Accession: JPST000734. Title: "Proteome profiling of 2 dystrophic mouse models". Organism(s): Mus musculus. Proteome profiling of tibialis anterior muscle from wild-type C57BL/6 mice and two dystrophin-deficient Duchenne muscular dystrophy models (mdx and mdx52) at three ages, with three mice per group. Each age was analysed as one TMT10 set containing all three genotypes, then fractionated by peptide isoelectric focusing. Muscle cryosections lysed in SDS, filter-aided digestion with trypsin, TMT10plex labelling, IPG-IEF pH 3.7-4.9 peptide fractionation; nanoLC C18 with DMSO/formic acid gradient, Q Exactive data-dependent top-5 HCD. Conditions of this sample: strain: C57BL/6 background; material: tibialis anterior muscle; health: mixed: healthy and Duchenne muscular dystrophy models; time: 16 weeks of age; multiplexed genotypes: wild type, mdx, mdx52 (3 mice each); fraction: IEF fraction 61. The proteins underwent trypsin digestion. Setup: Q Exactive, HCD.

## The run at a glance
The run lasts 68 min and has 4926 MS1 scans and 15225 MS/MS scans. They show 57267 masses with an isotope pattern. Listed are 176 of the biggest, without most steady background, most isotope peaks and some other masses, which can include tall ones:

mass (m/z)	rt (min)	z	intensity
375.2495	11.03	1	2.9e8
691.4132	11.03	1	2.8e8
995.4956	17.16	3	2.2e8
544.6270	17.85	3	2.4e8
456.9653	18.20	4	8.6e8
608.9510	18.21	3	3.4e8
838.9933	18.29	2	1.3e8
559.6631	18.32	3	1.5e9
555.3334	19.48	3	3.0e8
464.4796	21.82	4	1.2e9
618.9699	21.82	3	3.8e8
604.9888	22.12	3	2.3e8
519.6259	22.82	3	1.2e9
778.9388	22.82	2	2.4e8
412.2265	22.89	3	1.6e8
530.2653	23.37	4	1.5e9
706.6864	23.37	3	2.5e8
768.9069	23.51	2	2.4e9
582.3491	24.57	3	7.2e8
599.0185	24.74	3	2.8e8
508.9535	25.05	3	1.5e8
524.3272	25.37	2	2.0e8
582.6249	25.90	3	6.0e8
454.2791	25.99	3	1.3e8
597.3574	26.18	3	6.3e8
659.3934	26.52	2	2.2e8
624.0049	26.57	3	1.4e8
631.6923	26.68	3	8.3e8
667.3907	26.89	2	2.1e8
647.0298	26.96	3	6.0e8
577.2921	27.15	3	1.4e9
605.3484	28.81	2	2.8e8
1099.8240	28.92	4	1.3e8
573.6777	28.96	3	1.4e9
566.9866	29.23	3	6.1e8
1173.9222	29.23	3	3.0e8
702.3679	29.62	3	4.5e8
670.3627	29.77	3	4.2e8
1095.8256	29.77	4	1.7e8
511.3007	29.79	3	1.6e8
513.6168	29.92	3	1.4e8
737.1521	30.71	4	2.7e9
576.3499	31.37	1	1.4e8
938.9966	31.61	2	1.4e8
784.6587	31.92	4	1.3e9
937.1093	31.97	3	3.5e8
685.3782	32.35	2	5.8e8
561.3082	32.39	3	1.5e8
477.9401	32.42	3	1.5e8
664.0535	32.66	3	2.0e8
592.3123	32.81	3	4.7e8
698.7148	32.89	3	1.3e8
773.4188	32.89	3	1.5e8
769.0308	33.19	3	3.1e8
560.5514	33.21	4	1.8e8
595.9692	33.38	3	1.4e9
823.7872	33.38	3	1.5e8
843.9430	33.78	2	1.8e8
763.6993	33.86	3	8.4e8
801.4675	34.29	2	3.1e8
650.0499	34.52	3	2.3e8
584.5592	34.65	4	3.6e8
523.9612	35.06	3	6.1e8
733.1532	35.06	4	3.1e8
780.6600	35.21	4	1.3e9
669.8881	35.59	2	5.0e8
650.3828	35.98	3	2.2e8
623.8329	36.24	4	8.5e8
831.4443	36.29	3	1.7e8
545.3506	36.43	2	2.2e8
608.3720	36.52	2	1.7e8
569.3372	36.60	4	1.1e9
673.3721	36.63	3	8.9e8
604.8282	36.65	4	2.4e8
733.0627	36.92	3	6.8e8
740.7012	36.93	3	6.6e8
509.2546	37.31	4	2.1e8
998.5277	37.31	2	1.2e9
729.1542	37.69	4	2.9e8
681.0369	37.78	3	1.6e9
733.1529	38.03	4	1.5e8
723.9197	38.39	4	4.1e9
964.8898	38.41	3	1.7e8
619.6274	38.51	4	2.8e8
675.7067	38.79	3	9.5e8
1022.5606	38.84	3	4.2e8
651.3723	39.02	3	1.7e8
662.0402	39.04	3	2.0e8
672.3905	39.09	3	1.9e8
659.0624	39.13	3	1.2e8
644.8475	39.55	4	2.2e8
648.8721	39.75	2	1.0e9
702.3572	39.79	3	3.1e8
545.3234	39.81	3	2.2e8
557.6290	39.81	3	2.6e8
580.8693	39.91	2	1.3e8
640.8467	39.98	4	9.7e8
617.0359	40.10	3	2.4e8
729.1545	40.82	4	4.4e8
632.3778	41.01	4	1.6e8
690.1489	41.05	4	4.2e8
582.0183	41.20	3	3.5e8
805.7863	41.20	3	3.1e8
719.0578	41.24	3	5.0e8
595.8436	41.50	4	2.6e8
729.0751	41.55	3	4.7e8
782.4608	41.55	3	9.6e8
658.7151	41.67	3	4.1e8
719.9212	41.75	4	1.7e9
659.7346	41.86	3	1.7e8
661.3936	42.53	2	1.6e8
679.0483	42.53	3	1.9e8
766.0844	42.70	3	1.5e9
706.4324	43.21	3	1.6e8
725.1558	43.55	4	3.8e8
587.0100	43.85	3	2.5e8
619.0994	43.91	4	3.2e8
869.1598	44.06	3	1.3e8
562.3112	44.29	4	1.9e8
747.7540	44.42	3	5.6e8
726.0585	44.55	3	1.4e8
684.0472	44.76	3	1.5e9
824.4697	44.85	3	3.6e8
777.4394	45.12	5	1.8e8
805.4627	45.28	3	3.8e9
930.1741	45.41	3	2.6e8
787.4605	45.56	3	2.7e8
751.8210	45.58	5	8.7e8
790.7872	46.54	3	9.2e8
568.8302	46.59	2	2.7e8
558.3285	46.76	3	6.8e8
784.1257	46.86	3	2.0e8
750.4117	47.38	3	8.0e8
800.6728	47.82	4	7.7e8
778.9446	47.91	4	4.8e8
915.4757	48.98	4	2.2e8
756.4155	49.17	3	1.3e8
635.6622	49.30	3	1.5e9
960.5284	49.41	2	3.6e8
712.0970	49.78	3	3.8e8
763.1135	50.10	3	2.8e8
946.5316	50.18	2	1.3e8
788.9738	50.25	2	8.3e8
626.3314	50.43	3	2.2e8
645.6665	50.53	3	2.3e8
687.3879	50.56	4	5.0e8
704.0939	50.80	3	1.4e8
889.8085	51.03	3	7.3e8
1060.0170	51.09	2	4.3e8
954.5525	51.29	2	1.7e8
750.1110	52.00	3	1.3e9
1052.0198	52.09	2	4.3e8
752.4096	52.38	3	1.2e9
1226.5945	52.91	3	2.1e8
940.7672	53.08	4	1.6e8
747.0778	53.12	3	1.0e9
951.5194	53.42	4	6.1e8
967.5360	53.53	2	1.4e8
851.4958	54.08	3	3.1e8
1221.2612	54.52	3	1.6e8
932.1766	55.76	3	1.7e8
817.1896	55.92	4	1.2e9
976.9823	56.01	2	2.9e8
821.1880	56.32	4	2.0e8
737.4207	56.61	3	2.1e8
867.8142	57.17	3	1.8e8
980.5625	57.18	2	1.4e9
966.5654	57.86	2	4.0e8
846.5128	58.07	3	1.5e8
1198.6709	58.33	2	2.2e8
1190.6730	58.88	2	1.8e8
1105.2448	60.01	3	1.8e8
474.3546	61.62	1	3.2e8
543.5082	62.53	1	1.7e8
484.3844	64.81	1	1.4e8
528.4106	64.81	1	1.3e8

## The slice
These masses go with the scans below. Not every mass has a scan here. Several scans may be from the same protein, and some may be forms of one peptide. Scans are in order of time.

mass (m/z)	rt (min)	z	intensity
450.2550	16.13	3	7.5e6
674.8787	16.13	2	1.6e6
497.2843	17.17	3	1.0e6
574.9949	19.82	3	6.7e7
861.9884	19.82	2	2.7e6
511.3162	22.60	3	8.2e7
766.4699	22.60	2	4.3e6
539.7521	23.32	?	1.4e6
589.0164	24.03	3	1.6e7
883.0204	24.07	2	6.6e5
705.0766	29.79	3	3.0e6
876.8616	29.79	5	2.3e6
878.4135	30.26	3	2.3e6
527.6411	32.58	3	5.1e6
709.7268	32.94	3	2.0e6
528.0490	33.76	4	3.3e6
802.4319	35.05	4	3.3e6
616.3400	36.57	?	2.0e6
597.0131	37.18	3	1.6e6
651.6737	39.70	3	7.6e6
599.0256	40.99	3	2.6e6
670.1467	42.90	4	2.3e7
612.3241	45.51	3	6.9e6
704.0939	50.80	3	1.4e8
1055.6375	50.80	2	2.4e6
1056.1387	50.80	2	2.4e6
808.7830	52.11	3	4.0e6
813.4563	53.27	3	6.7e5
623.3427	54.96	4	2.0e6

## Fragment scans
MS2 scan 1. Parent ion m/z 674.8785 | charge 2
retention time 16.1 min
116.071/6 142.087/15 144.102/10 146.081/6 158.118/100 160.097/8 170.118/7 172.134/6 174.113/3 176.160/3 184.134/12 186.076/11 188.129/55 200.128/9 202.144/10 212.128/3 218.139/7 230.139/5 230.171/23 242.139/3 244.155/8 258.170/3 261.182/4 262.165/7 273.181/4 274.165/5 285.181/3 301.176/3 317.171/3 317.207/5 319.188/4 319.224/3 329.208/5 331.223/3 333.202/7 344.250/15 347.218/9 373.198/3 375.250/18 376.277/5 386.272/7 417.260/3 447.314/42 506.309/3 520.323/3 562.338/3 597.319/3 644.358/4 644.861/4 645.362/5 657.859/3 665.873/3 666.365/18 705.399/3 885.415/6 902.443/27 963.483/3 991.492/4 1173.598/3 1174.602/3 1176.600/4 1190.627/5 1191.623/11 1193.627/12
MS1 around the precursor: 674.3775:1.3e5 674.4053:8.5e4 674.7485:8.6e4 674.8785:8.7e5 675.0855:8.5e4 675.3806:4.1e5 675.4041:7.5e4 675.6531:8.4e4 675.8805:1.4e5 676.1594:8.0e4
Peak labels: whole tag 230.171, y1 376.277, b1 386.272, y2 447.314, y3 562.338, b3 644.358, p-H2O^2+ 665.873, p-NH3^2+ 666.365, y4 705.399, b5-NH3 885.415, b5 902.443, y6 963.483
Candidate: [TMT6plex]-REEE[Methyl]DAK[TMT6plex], fairly confident
Protein: Troponin T, fast skeletal muscle (Tnnt3, Q9QZ47)

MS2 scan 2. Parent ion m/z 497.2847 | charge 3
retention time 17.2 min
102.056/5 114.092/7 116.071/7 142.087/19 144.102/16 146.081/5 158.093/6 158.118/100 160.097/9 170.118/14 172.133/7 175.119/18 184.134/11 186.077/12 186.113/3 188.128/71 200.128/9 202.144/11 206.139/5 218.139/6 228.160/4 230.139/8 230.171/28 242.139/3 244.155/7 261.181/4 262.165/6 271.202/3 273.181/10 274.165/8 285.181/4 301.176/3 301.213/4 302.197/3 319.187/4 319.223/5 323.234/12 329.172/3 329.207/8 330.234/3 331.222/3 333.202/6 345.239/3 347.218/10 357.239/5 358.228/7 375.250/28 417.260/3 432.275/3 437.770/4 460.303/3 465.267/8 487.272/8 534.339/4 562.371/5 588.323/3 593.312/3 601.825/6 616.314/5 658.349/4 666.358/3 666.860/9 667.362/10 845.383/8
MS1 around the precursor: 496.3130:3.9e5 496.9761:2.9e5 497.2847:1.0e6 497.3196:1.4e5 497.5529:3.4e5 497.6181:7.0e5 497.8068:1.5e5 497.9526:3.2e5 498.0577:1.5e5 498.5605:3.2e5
Peak labels: E immonium 102.056, y1-NH3 158.093, y1 175.119, whole tag 230.171, y3^2+ 323.234, a1 330.234, b1 358.228, y5^2+ 437.770, b2 487.272, a3 588.323, b6-NH3^2+ 593.312, b6^2+ 601.825, b3 616.314, b5 845.383
Candidate: [TMT6plex]-QEENDK[TMT6plex]LR, fairly confident
Protein: Spectrin alpha chain, non-erythrocytic 1 (Sptan1, P16546)

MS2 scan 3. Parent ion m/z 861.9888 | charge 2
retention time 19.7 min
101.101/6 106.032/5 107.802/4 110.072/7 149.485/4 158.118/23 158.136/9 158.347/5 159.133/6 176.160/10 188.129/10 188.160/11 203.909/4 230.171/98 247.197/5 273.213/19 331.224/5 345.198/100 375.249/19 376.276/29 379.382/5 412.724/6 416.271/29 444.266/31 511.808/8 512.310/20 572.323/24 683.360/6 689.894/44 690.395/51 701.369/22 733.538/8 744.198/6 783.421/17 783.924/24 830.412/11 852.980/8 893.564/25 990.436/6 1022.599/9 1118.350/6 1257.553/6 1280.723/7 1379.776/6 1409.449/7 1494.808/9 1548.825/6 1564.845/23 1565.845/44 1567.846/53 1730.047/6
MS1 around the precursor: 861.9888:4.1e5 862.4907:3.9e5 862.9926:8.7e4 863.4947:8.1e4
Peak labels: whole tag 230.171, b1 345.198, y1 376.276, a2 416.271, b2 444.266, y4^2+ 511.808, b3 572.323, b4-H2O 683.360, y7^2+ 689.894, y7^2+ iso1 690.395, b4 701.369, y2 733.538, b5 830.412, p-H2O^2+ 852.980, y3 893.564, b6 990.436, y4 1022.599
Candidate: [TMT6plex]-DVQEEC[Carbamidomethyl]K[TMT6plex]K[TMT6plex], confident
Protein: Oxaloacetate tautomerase FAHD1, mitochondrial (Fahd1, Q8R0F8)

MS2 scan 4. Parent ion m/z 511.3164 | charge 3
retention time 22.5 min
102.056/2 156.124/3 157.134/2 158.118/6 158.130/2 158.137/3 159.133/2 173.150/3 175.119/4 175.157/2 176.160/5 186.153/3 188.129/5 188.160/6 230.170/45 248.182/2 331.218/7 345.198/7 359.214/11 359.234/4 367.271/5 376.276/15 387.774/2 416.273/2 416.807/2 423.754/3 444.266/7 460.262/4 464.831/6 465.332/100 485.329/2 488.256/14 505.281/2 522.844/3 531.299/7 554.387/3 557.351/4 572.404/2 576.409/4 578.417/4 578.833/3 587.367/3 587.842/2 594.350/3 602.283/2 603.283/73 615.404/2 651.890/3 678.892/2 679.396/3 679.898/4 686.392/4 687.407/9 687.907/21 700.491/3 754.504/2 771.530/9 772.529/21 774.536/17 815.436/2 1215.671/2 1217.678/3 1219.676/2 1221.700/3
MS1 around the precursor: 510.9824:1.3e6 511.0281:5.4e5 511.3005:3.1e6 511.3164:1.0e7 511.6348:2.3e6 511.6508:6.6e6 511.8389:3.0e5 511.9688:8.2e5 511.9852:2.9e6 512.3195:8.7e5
Peak labels: E immonium 102.056, whole tag 230.170, a1 331.218, b1 359.214, y2^2+ 367.271, y1 376.276, y3^2+ 416.807, a2 460.262, y4^2+ 465.332, b2 488.256, y5^2+ 522.844, internal PVK[TMT6plex] 554.387, b6^2+ 578.833, y6^2+ 587.367, b3 603.283
Candidate: [TMT6plex]-EEDPVK[TMT6plex]K[TMT6plex], confident
Protein: Heterogeneous nuclear ribonucleoprotein A/B (Hnrnpab, Q99020)

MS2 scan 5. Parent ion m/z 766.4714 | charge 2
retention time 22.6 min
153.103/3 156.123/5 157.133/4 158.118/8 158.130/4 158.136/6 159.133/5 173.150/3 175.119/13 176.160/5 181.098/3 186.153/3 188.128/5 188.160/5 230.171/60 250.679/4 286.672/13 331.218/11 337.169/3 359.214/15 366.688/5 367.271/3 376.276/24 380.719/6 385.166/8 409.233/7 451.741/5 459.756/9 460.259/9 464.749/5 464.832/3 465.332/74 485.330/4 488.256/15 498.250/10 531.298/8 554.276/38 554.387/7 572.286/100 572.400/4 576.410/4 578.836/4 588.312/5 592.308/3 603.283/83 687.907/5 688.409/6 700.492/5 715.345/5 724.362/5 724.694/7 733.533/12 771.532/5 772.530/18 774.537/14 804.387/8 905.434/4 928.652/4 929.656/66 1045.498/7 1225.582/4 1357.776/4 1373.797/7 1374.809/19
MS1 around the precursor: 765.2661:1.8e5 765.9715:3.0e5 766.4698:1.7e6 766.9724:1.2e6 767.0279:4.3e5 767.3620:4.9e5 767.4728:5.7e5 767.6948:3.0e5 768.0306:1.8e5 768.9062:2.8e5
The same neutral mass as scan 4, in a different charge state and at about the same time. Shared peaks include scan 4's b1, b2, b3, b6^2+, y1 and y4^2+.
Peak labels: whole tag 230.171, a1 331.218, b1 359.214, y1 376.276, a2 460.259, y4^2+ 465.332, b2 488.256, internal PVK[TMT6plex] 554.387, b6^2+ 578.836, b3 603.283, y2 733.533, y4 929.656
Candidate: [TMT6plex]-EEDPVK[TMT6plex]K[TMT6plex], fairly confident
Protein: Heterogeneous nuclear ribonucleoprotein A/B (Hnrnpab, Q99020)

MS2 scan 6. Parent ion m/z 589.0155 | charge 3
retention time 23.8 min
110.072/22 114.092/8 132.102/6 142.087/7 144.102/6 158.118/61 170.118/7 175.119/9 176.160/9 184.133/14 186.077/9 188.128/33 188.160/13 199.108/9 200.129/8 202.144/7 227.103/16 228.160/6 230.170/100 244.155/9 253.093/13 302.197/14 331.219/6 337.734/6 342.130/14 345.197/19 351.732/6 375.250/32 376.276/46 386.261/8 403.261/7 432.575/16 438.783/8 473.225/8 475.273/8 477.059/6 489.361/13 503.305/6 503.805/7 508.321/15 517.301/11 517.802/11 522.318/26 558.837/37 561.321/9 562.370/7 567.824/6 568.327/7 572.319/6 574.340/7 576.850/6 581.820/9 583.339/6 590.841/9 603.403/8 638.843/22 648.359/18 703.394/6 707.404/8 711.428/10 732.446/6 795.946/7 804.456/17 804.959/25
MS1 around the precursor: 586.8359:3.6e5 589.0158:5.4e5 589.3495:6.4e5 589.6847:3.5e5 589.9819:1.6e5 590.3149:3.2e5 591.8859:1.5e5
Peak labels: whole tag 230.170, b1 345.197, b2^2+ 351.732, y1 376.276, y2 489.361, b5^2+ 517.301, b5^2+ iso1 517.802, b6^2+ 581.820, p-NH3^3+ 583.339, y3 603.403, b7^2+ 638.843, y4 732.446
Candidate: [TMT6plex]-DK[TMT6plex]TTEENIK[TMT6plex], confident
Protein: Hsc70-interacting protein (St13, Q99L47)

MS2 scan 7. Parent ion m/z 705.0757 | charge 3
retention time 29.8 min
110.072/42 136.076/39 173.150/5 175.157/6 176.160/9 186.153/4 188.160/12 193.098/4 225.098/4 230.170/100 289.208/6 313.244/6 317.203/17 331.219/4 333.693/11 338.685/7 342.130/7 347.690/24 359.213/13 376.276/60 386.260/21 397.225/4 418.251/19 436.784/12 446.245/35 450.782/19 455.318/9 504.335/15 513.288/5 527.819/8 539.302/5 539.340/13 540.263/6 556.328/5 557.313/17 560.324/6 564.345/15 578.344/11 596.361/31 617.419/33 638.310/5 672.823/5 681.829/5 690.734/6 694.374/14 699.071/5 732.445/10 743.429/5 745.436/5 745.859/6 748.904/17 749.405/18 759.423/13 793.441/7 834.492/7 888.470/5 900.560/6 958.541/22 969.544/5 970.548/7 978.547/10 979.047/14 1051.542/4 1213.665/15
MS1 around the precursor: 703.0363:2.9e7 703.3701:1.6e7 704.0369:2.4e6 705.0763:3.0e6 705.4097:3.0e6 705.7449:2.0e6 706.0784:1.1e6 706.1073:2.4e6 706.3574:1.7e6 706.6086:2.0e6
Peak labels: whole tag 230.170, a1 289.208, b1 317.203, internal PED 342.130, y1 376.276, a2 418.251, b2 446.245, b4^2+ 450.782, y2 504.335, b6^2+ 527.819, b7^2+ 578.344, y3 617.419, p-H2O^3+ 699.071, y4 732.445, b10^2+ 748.904, b10^2+ iso1 749.405, y11^2+ 834.492, b4 900.560, y6 958.541, y9 1213.665
Candidate: [TMT6plex]-SEPK[TMT6plex]PGTPEDLQK[TMT6plex], confident
Protein: Protein CMSS1 (Cmss1, Q9CZT6)

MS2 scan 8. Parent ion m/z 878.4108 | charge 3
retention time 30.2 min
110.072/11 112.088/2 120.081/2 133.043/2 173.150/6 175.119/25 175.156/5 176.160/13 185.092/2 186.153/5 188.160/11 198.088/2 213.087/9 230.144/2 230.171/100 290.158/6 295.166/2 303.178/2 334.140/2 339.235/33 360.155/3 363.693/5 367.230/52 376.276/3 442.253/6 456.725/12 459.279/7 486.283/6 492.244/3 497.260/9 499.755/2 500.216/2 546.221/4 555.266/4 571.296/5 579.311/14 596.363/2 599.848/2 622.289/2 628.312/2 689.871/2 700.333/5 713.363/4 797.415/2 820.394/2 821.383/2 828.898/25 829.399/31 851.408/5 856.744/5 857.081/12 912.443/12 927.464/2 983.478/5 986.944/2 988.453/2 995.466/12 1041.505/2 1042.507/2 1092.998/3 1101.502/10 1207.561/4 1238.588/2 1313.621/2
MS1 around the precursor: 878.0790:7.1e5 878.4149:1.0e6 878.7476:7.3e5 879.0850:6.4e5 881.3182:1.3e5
Peak labels: H immonium 110.072, R-NH3 immonium 112.088, F immonium 120.081, C(cam) immonium 133.043, y1 175.119, y3^2+ 230.144, whole tag 230.171, b3^2+ 290.158, internal DFA 334.140, a1 339.235, internal PDF 360.155, b4^2+ 363.693, b1 367.230, y3-NH3 442.253, b6^2+ 456.725, y3 459.279, b7^2+ 492.244, internal PDFAD 546.221, y4-NH3 571.296, b3 579.311, y5-NH3 700.333, b5 797.415, p-CH4SO^3+ 856.744, p-CH4SO^3+ iso1 857.081, b6 912.443, y7-NH3 927.464, b7 983.478, y8-NH3 1041.505, y8-NH3 iso1 1042.507, b10 1313.621
Candidate: [TMT6plex]-HPDFADAC[Carbamidomethyl]GLM[Oxidation]NNNIEEQRR at M+1, tentative; alternatively [TMT6plex]-HPDFADAC[Carbamidomethyl]GLM[Oxidation]N[Deamidated]NNIEEQRR, doubtful; alternatively [TMT6plex]-HPDFADAC[Carbamidomethyl]GLM[Oxidation]NN[Deamidated]NIEEQRR, doubtful
Protein: Dynamin-1-like protein (Dnm1l, Q8K1M6)

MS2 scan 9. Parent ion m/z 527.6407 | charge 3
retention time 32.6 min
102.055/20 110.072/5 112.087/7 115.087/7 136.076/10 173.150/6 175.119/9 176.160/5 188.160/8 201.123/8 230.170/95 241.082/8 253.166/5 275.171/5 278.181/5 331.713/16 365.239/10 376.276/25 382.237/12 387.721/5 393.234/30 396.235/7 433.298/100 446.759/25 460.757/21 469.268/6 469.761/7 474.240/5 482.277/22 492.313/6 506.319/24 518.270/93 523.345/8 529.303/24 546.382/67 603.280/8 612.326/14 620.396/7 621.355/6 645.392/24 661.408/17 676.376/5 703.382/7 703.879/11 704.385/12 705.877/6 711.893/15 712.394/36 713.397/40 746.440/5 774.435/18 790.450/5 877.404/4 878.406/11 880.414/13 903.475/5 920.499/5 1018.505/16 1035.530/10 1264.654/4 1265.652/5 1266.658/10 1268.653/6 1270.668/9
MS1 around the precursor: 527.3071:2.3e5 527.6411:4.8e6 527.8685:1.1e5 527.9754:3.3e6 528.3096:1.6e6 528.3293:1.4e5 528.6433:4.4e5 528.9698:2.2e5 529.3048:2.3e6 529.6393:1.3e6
Peak labels: E immonium 102.055, R-NH3 immonium 112.087, Y immonium 136.076, whole tag 230.170, b3^2+ 331.713, a1 365.239, y1 376.276, b4-NH3^2+ 387.721, b1 393.234, b4^2+ 396.235, y2 433.298, b5^2+ 460.757, b2 506.319, b6^2+ 518.270, y3 546.382, b3-NH3 645.392, y4 661.408, b4-NH3 774.435, y5 790.450, b5-NH3 903.475, b5 920.499, b6-NH3 1018.505, b6 1035.530
Candidate: [TMT6plex]-YLREEDIGK[TMT6plex], confident
Protein: Ubiquitin-like modifier-activating enzyme 1 (Uba1, Q02053)

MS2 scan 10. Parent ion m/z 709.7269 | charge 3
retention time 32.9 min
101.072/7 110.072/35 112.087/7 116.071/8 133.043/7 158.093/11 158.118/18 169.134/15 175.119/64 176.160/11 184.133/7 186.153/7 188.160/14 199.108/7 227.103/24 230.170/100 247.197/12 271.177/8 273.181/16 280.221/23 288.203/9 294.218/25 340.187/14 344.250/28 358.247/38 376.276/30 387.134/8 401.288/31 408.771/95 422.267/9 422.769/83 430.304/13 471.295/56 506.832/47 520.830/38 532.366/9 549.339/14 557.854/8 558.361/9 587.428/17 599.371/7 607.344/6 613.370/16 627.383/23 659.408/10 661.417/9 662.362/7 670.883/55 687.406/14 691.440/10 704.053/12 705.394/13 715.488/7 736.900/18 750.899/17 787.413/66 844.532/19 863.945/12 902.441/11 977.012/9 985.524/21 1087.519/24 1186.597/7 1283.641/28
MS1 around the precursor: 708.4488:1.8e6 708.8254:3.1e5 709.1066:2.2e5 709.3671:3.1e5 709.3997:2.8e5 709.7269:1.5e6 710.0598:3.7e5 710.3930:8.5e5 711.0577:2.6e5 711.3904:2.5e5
Peak labels: Q immonium 101.072, R-NH3 immonium 112.087, C(cam) immonium 133.043, y1-NH3 158.093, y1 175.119, internal EP-CO 199.108, internal EP 227.103, whole tag 230.170, y2-NH3 271.177, y2 288.203, b1^2+ 294.218, internal PEL 340.187, b2^2+ 358.247, internal C[Carbamidomethyl]PE 387.134, y3 401.288, b3^2+ 422.769, b4^2+ 471.295, b5^2+ 520.830, b6^2+ 549.339, b1 587.428, b7^2+ 613.370, y5 627.383, b8^2+ 670.883, p-NH3^3+ 704.053, b2 715.488, b9^2+ 750.899, y6 787.413, b3 844.532, b11^2+ 863.945, y7 902.441, y9 1087.519, y10 1186.597, y11 1283.641
Candidate: [TMT6plex]-K[TMT6plex]QEPVGQDC[Carbamidomethyl]PELLR, confident
Protein: Mixed lineage kinase domain-like protein (Mlkl, Q9D2Y4)

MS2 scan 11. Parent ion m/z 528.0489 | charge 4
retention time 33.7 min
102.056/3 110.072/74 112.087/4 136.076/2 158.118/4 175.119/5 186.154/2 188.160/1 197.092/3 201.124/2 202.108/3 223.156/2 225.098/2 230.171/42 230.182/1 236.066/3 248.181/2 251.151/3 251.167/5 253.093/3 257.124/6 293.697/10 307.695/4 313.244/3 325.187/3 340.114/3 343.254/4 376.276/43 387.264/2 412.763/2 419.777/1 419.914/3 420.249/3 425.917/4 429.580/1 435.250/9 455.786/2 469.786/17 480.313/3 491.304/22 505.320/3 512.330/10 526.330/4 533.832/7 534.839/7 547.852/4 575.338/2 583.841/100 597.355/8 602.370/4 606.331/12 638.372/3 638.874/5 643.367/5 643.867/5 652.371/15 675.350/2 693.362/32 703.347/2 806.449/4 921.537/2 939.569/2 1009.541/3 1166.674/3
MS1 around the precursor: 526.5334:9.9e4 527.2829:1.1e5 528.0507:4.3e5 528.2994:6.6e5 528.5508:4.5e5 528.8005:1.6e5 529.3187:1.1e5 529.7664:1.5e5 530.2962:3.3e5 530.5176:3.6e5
Peak labels: H immonium 110.072, R-NH3 immonium 112.087, internal LS 201.124, internal HL-CO 223.156, internal DH-CO 225.098, whole tag 230.171, internal HL 251.151, internal DH 253.093, b2^2+ 307.695, internal PLN 325.187, y1 376.276, b4^2+ 412.763, b8^3+ 435.250, b5^2+ 469.786, y2 491.304, b6^2+ 526.330, b7^2+ 583.841, b2-NH3 597.355, y3 606.331, b8-H2O^2+ 643.367, b8-H2O^2+ iso1 643.867, b8^2+ 652.371, y4-H2O 675.350, y4 693.362, y5 806.449, b5-NH3 921.537, b7 1166.674
Candidate: [TMT6plex]-RK[Succinyl]PLNIDHLSDDK[TMT6plex], fairly confident
Protein: Troponin T, fast skeletal muscle (Tnnt3, Q9QZ47)

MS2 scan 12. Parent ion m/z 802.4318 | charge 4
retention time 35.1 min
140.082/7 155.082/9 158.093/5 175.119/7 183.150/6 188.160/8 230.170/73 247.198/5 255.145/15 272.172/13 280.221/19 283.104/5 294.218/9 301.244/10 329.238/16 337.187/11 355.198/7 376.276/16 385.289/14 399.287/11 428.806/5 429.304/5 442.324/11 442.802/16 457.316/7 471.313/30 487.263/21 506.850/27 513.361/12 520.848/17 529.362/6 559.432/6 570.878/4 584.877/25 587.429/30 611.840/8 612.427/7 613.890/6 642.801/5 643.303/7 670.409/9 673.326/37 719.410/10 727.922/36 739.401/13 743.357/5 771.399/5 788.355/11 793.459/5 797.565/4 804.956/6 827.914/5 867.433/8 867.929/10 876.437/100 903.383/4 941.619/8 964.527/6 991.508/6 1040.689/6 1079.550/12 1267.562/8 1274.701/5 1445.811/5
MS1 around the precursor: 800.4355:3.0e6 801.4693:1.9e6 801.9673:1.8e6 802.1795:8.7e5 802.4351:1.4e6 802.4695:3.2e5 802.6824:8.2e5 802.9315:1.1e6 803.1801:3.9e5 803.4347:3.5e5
Peak labels: internal PG 155.082, y1-NH3 158.093, y1 175.119, whole tag 230.170, y2-NH3 255.145, y2 272.172, b1^2+ 294.218, internal PISG 355.198, b3^2+ 399.287, b4^2+ 442.802, b5^2+ 471.313, y4 487.263, b6^2+ 520.848, a1 559.432, b7^2+ 584.877, b1 587.429, y11^2+ 642.801, y11^2+ iso1 643.303, b9^2+ 670.409, y6 673.326, b10-NH3^2+ 719.410, b10^2+ 727.922, y7 788.355, b3 797.565, b12^2+ 804.956, y15^2+ 827.914, y16-H2O^2+ 867.433, y16-NH3^2+ 867.929, y16^2+ 876.437, y8 903.383, b5 941.619, b6 1040.689, y11-NH3 1267.562
Candidate: [TMT6plex]-K[TMT6plex]PISGVQGNDPGISLPQRDDGESQPR at M+1, confident
Protein: 182 kDa tankyrase-1-binding protein (Tnks1bp1, P58871)

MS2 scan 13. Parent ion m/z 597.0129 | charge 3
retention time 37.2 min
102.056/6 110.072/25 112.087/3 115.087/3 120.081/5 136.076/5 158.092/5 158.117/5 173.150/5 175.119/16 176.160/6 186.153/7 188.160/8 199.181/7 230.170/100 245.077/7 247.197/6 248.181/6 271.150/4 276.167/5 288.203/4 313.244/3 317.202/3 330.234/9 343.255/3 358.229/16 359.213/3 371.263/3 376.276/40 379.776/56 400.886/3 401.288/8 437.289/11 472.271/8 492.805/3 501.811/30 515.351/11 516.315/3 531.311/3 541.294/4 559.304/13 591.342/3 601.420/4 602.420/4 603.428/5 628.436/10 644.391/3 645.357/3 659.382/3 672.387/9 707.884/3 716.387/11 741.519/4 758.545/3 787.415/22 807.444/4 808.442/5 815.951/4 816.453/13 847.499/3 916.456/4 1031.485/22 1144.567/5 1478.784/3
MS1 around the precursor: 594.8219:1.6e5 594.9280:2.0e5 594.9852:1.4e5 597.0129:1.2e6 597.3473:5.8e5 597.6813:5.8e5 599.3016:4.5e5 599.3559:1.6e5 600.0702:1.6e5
Peak labels: E immonium 102.056, R-NH3 immonium 112.087, whole tag 230.170, internal DE 245.077, a1 330.234, b1 358.229, y4-NH3^2+ 371.263, y1 376.276, y4^2+ 379.776, y5^2+ 437.289, b2 472.271, y6-H2O^2+ 492.805, y6^2+ 501.811, y2-NH3 515.351, a3 531.311, b3-H2O 541.294, b3 559.304, p-NH3^3+ 591.342, y3-NH3 628.436, a4 644.391, y9^2+ 659.382, b4 672.387, y10-NH3^2+ 707.884, y4-NH3 741.519, y4 758.545, b5 787.415, b6 916.456, b7 1031.485, b8 1144.567
Candidate: [TMT6plex]-QNSLDEDLIRK[TMT6plex], confident
Protein: Ubiquitin-like modifier-activating enzyme 1 (Uba1, Q02053)

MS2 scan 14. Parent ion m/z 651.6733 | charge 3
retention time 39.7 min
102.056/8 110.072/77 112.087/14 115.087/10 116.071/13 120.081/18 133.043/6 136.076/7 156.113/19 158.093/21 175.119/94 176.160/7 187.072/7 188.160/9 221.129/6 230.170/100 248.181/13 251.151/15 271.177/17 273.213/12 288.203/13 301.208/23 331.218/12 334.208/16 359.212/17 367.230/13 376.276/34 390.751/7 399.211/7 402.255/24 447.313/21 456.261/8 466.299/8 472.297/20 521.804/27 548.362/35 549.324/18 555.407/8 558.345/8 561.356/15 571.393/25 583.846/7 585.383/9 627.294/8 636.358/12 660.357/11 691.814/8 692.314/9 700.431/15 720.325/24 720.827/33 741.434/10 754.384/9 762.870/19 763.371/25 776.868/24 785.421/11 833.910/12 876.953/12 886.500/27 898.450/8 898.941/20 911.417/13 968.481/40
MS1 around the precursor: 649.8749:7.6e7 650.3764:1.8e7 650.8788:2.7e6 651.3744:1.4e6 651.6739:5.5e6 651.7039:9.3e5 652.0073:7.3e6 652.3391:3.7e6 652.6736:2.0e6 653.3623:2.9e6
Peak labels: E immonium 102.056, R-NH3 immonium 112.087, F immonium 120.081, C(cam) immonium 133.043, y1-NH3 158.093, y1 175.119, whole tag 230.170, y2-NH3 271.177, a1 273.213, y2 288.203, b1 301.208, b2 402.255, y9^2+ 521.804, b3 549.324, y5 571.393, b9^2+ 627.294, b4 636.358, b10^2+ 691.814, b10^2+ iso1 692.314, y6 700.431, b11^2+ 720.325, b11^2+ iso1 720.827, b12^2+ 776.868, y8 886.500, b6 911.417
Candidate: [TMT6plex]-ATFSC[Carbamidomethyl]DRGEEGLILR, confident
Protein: Non-homologous end-joining factor 1 (Nhej1, Q3KNJ2)

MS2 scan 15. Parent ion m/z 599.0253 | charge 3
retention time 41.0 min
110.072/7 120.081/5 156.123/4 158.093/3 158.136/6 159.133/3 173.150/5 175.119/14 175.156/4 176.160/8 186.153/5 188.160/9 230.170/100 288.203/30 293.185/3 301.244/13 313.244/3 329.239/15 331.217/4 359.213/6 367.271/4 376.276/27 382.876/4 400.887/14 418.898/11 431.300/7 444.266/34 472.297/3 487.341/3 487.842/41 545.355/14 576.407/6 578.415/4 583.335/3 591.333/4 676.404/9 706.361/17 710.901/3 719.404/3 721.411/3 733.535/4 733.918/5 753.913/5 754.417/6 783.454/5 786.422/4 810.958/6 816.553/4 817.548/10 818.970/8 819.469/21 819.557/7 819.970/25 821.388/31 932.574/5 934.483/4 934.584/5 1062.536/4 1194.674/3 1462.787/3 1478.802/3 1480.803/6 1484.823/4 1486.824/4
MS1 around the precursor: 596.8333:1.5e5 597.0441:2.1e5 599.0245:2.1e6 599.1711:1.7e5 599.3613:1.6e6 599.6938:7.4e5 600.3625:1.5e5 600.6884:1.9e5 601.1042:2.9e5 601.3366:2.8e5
Peak labels: F immonium 120.081, whole tag 230.170, a1 301.244, b1 329.239, y2^2+ 367.271, y1 376.276, y3^2+ 431.300, b2 444.266, y4^2+ 487.842, y5^2+ 545.355, b3 591.333, y7^2+ 676.404, b4 706.361, y2 733.535, y8^2+ 733.918, b5 821.388, b7 1062.536
Candidate: [TMT6plex]-VDFDDIQK[TMT6plex]K[TMT6plex], confident
Protein: Troponin T, fast skeletal muscle (Tnnt3, Q9QZ47)

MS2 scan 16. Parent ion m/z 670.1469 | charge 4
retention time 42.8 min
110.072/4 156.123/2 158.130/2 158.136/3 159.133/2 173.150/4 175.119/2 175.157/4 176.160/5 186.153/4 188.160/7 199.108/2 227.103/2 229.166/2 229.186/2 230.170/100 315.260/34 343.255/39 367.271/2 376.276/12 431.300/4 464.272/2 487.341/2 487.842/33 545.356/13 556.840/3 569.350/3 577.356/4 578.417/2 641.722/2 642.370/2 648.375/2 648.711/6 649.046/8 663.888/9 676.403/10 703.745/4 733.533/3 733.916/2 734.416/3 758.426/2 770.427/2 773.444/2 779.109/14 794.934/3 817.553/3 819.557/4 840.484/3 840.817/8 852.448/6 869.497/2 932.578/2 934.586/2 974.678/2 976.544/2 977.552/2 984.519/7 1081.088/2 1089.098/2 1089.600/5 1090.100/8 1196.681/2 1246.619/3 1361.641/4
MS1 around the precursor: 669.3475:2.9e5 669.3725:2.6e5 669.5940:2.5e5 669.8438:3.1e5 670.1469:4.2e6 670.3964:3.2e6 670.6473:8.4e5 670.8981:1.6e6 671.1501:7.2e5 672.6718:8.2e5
Against scan 15, this peptide measures about 882.50 Da heavier. Shared peaks include that scan's y1, y2, y2^2+, y3^2+, y4^2+, y5^2+, y7^2+ and y8^2+.
Peak labels: internal PE-CO 199.108, internal PE 227.103, whole tag 230.170, a1 315.260, b1 343.255, y2^2+ 367.271, y1 376.276, y3^2+ 431.300, y4^2+ 487.842, y5^2+ 545.356, b6^2+ 556.840, b3 569.350, y10^3+ 641.722, b8^2+ 663.888, y7^2+ 676.403, y12^3+ 703.745, y2 733.533, y8^2+ 733.916, y8^2+ iso1 734.416, internal PEGEK[TMT6plex] 770.427, y14^3+ 779.109, b10^2+ 794.934, b11^2+ 852.448, internal PEGEK[TMT6plex]V 869.497, y4 974.678
Candidate: [TMT6plex]-IPEGEK[TMT6plex]VDFDDIQK[TMT6plex]K[TMT6plex], confident
Protein: Troponin T, fast skeletal muscle (Tnnt3, Q9QZ47)

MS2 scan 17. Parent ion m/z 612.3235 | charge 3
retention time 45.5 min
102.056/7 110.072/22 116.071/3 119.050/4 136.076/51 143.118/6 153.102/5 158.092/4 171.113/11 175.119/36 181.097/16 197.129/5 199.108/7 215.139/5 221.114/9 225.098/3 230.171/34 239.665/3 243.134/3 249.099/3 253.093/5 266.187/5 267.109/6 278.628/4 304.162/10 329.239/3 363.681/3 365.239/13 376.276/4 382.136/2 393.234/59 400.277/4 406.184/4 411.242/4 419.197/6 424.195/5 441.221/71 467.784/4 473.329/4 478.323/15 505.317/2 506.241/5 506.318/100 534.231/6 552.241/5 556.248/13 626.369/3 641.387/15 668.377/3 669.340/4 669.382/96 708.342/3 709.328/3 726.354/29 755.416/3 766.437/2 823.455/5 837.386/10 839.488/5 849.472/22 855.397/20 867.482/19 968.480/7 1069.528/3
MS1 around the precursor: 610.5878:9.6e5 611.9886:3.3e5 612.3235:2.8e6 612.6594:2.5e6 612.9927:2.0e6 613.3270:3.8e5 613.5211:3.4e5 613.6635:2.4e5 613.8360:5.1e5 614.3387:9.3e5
Peak labels: E immonium 102.056, H immonium 110.072, Y immonium 136.076, internal GL-CO 143.118, y1-NH3 158.092, internal GL 171.113, y1 175.119, internal PT-H2O 181.097, internal TI-H2O 197.129, internal PT 199.108, internal TI 215.139, y3^2+ 221.114, internal DH-CO 225.098, whole tag 230.171, internal IE 243.134, internal HE-H2O 249.099, internal DH 253.093, internal HE 267.109, y4^2+ 278.628, y2 304.162, y6^2+ 363.681, a1 365.239, internal DHE 382.136, b1 393.234, y7-H2O^2+ 419.197, y3-NH3 424.195, y3 441.221, a2 478.323, b2 506.318, y4 556.248, a3 641.387, b3 669.382, y6-H2O 708.342, y6-NH3 709.328, y6 726.354, b4 766.437, y7-H2O 837.386, a5 839.488, b5-H2O 849.472, y7 855.397, b5 867.482, y8 968.480, y9 1069.528
Candidate: [TMT6plex]-YIYPTIEGLDHER, confident
Protein: Neuroblastoma amplified sequence (Nbas, E9Q411)

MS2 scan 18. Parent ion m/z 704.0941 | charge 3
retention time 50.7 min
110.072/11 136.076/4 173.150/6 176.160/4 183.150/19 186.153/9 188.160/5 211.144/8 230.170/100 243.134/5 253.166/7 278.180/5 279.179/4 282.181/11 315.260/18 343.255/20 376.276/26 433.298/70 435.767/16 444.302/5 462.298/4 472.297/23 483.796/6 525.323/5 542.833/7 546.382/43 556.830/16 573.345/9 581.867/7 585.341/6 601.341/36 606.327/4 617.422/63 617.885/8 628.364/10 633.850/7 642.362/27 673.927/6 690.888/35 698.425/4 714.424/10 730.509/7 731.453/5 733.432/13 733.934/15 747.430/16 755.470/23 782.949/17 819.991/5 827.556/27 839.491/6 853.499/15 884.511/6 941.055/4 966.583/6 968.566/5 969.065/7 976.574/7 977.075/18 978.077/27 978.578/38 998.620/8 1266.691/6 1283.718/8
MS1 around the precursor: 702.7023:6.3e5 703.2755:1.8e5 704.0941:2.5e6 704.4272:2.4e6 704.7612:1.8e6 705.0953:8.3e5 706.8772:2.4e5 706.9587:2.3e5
Peak labels: internal PI-CO 183.150, internal PI 211.144, whole tag 230.170, internal EI 243.134, internal PIA 282.181, a1 315.260, b1 343.255, y1 376.276, y2 433.298, b5^2+ 435.767, a2 444.302, b2 472.297, b6-NH3^2+ 483.796, y3 546.382, b7^2+ 556.830, a3 573.345, b8^2+ 585.341, b3 601.341, y4 617.422, b9-NH3^2+ 633.850, b9^2+ 642.362, b10^2+ 690.888, p-NH3^3+ 698.425, b4 714.424, y5 730.509, b11^2+ 747.430, y12^2+ 755.470, b12^2+ 782.949, y13^2+ 819.991, y6 827.556, b13^2+ 839.491, b5-NH3 853.499, y14^2+ 884.511, b6-NH3 966.583, y8 998.620, b9-NH3 1266.691, b9 1283.718
Candidate: [TMT6plex]-IEEIRLEGNPIALGK[TMT6plex], confident
Protein: Mimecan (Ogn, Q62000)

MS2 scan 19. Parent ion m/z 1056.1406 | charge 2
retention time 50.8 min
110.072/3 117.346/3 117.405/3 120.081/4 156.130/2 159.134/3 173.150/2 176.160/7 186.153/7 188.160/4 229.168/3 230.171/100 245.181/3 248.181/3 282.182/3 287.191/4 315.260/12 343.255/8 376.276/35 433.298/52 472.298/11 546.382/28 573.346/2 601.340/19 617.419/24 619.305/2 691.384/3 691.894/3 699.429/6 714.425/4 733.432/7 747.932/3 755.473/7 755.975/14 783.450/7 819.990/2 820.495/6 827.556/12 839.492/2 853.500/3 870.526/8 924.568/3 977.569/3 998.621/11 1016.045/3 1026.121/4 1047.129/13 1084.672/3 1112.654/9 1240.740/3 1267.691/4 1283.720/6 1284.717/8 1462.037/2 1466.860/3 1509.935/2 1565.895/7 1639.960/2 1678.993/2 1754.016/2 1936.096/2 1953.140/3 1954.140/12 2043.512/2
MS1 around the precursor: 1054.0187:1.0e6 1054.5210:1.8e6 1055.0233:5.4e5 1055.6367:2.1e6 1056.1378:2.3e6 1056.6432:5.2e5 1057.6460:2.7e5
Peak labels: whole tag 230.171, internal PIA 282.182, a1 315.260, b1 343.255, y1 376.276, y2 433.298, b2 472.298, y3 546.382, a3 573.346, b3 601.340, y4 617.419, b4 714.425, y12^2+ 755.473, y12^2+ iso1 755.975, y13^2+ 819.990, y13^2+ iso1 820.495, y6 827.556, b13^2+ 839.492, b5-NH3 853.500, b5 870.526, y7-NH3 924.568, y8 998.621, p-NH3^2+ 1047.129, b7 1112.654, y10 1240.740, b9 1283.720, b9 iso1 1284.717, y12 1509.935
Candidate: [TMT6plex]-IEEIRLEGNPIALGK[TMT6plex] at M+1, confident
Protein: Mimecan (Ogn, Q62000)

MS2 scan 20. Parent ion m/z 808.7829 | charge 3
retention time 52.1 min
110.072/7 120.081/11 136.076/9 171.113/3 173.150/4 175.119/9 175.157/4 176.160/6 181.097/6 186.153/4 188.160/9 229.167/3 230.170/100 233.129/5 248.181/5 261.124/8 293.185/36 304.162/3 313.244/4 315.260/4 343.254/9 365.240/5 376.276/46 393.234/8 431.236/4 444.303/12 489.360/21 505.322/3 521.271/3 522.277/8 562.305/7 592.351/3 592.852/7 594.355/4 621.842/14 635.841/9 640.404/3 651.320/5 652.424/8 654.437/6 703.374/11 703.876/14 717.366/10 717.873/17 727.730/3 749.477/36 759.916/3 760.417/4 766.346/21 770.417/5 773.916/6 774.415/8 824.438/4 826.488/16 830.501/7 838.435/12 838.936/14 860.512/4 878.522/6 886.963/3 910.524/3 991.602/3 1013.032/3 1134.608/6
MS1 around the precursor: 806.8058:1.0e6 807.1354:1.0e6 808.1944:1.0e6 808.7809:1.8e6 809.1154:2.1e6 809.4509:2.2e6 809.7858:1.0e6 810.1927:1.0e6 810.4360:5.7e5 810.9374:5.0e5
Peak labels: F immonium 120.081, Y immonium 136.076, whole tag 230.170, a1 365.240, y1 376.276, b1 393.234, y2 489.360, b2 522.277, b5^2+ 562.305, b6^2+ 635.841, b3 651.320, y3 652.424, b7^2+ 717.366, b7^2+ iso1 717.873, y4 749.477, b4 766.346, b8^2+ 773.916, b8^2+ iso1 774.415, b9^2+ 838.435, b9^2+ iso1 838.936, y5-H2O 860.512, y5 878.522, b10^2+ 886.963, y6 991.602
Candidate: [TMT6plex]-YEEDK[TMT6plex]FYLEPYLK[TMT6plex], confident
Protein: Cytochrome b-c1 complex subunit 7 (Uqcrb, Q9D855)

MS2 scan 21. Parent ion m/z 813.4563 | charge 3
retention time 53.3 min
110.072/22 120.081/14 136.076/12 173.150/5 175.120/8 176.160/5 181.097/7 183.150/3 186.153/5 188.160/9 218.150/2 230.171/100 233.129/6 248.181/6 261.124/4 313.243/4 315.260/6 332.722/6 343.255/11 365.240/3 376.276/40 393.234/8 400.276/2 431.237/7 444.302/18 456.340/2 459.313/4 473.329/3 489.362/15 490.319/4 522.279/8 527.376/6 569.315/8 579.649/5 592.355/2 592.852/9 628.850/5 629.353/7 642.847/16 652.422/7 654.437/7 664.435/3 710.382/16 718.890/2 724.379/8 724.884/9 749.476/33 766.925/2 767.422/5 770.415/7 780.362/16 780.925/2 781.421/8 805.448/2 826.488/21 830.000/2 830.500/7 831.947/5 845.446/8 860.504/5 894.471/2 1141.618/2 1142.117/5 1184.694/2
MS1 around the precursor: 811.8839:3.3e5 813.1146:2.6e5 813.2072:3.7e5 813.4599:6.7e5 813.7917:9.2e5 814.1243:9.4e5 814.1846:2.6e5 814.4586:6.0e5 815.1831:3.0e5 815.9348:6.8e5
Relative to scan 20, this peptide measures about 14.02 Da heavier. Recurring here: scan 20's b1, b2, y1, y2, y3 and y4. Moved by the same mass, divided by the ion's charge: scan 20's b4 to 780.362, b5^2+ to 569.315, b6^2+ to 642.847, b7^2+ to 724.379, b8^2+ to 780.925.
Peak labels: F immonium 120.081, Y immonium 136.076, whole tag 230.171, a1 365.240, y1 376.276, b1 393.234, y2 489.362, b2 522.279, b5^2+ 569.315, b6^2+ 642.847, y3 652.422, b7^2+ 724.379, b7^2+ iso1 724.884, y4 749.476, b4 780.362, b8^2+ 780.925, y9^2+ 830.000, b9^2+ 845.446, y5-H2O 860.504
Candidate: [TMT6plex]-YEE[Methyl]DK[TMT6plex]FYLEPYLK[TMT6plex], leaning; alternatively [TMT6plex]-YEED[Methyl]K[TMT6plex]FYLEPYLK[TMT6plex], doubtful
Protein: Cytochrome b-c1 complex subunit 7 (Uqcrb, Q9D855)

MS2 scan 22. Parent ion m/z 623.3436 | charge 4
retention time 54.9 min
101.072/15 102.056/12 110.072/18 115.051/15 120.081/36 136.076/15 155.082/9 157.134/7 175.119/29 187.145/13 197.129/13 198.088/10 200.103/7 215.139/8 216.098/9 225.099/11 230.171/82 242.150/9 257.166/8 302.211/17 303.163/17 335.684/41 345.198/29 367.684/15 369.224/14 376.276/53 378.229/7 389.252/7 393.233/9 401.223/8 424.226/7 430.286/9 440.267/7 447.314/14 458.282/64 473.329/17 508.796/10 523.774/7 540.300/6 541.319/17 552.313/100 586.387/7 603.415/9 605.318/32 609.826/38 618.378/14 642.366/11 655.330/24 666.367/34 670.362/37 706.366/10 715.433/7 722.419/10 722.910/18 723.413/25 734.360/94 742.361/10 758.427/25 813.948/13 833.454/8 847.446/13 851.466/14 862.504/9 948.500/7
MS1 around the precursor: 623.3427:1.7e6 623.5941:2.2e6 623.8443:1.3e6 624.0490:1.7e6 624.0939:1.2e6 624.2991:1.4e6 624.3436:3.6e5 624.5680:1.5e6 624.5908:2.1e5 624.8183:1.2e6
Peak labels: Q immonium 101.072, E immonium 102.056, H immonium 110.072, F immonium 120.081, internal QA 200.103, internal SH 225.099, whole tag 230.171, internal LQ 242.150, y3^2+ 302.211, b1 345.198, y1 376.276, a2 430.286, y5^2+ 440.267, b2 458.282, y6^2+ 508.796, b3-CH4SO 541.319, y7^2+ 552.313, y3-NH3 586.387, y3 603.415, b3 605.318, y8^2+ 609.826, y9^2+ 666.367, b4-CH4SO 670.362, a4 706.366, y4-NH3 715.433, y10^2+ 722.910, y10^2+ iso1 723.413, b4 734.360, y11^2+ 758.427, y12-NH3^2+ 813.948, b5 847.446, y5-NH3 862.504
Candidate: [TMT6plex]-DLM[Oxidation]ELQALIDSHFEARK[TMT6plex], confident
Protein: Troponin T, fast skeletal muscle (Tnnt3, Q9QZ47)

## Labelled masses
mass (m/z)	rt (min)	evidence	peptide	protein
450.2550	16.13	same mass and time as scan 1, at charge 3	[TMT6plex]-REEE[Methyl]DAK[TMT6plex]	Tnnt3
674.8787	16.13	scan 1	[TMT6plex]-REEE[Methyl]DAK[TMT6plex]	Tnnt3
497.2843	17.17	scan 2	[TMT6plex]-QEENDK[TMT6plex]LR	Sptan1
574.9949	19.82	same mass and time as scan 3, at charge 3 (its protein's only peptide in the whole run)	[TMT6plex]-DVQEEC[Carbamidomethyl]K[TMT6plex]K[TMT6plex]	Fahd1 (rests on one peptide)
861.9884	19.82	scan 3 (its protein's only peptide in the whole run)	[TMT6plex]-DVQEEC[Carbamidomethyl]K[TMT6plex]K[TMT6plex]	Fahd1 (rests on one peptide)
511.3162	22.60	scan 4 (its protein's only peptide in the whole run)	[TMT6plex]-EEDPVK[TMT6plex]K[TMT6plex]	Hnrnpab (rests on one peptide)
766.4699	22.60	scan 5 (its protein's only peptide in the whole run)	[TMT6plex]-EEDPVK[TMT6plex]K[TMT6plex]	Hnrnpab (rests on one peptide)
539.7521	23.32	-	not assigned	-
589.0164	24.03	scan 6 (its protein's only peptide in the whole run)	[TMT6plex]-DK[TMT6plex]TTEENIK[TMT6plex]	St13 (rests on one peptide)
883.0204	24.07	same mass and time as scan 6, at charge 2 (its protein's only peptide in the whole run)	[TMT6plex]-DK[TMT6plex]TTEENIK[TMT6plex]	St13 (rests on one peptide)
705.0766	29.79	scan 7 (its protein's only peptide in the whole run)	[TMT6plex]-SEPK[TMT6plex]PGTPEDLQK[TMT6plex]	Cmss1 (rests on one peptide)
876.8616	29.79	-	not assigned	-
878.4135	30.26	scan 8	[TMT6plex]-HPDFADAC[Carbamidomethyl]GLM[Oxidation]NNNIEEQRR at M+1 (uncertain)	Dnm1l
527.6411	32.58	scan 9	[TMT6plex]-YLREEDIGK[TMT6plex]	Uba1
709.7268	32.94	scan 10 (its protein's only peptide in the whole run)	[TMT6plex]-K[TMT6plex]QEPVGQDC[Carbamidomethyl]PELLR	Mlkl (rests on one peptide)
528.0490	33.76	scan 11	[TMT6plex]-RK[Succinyl]PLNIDHLSDDK[TMT6plex]	Tnnt3
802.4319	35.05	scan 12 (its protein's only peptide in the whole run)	[TMT6plex]-K[TMT6plex]PISGVQGNDPGISLPQRDDGESQPR at M+1	Tnks1bp1 (rests on one peptide)
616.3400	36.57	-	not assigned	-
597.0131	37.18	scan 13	[TMT6plex]-QNSLDEDLIRK[TMT6plex]	Uba1
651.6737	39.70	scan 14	[TMT6plex]-ATFSC[Carbamidomethyl]DRGEEGLILR	Nhej1
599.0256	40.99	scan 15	[TMT6plex]-VDFDDIQK[TMT6plex]K[TMT6plex]	Tnnt3
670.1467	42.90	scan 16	[TMT6plex]-IPEGEK[TMT6plex]VDFDDIQK[TMT6plex]K[TMT6plex]	Tnnt3
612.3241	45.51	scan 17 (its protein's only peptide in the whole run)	[TMT6plex]-YIYPTIEGLDHER	Nbas (rests on one peptide)
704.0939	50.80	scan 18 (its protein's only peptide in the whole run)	[TMT6plex]-IEEIRLEGNPIALGK[TMT6plex]	Ogn (rests on one peptide)
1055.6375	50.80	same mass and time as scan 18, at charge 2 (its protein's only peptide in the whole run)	[TMT6plex]-IEEIRLEGNPIALGK[TMT6plex]	Ogn (rests on one peptide)
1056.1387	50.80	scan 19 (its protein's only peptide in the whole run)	[TMT6plex]-IEEIRLEGNPIALGK[TMT6plex] at M+1	Ogn (rests on one peptide)
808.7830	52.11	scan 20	[TMT6plex]-YEEDK[TMT6plex]FYLEPYLK[TMT6plex]	Uqcrb
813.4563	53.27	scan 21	[TMT6plex]-YEE[Methyl]DK[TMT6plex]FYLEPYLK[TMT6plex] (site uncertain)	Uqcrb
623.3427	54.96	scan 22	[TMT6plex]-DLM[Oxidation]ELQALIDSHFEARK[TMT6plex]	Tnnt3

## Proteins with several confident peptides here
- Scans 1, 11, 15, 16 and 22: 5 peptides of Troponin T, fast skeletal muscle (Tnnt3, Q9QZ47). These scans cover residues 62-76, 81-97, 142-148 and 197-209 of its 272 residues.
- Scans 9 and 13: 2 peptides of Ubiquitin-like modifier-activating enzyme 1 (Uba1, Q02053). These scans cover residues 117-125 and 375-385 of its 1058 residues.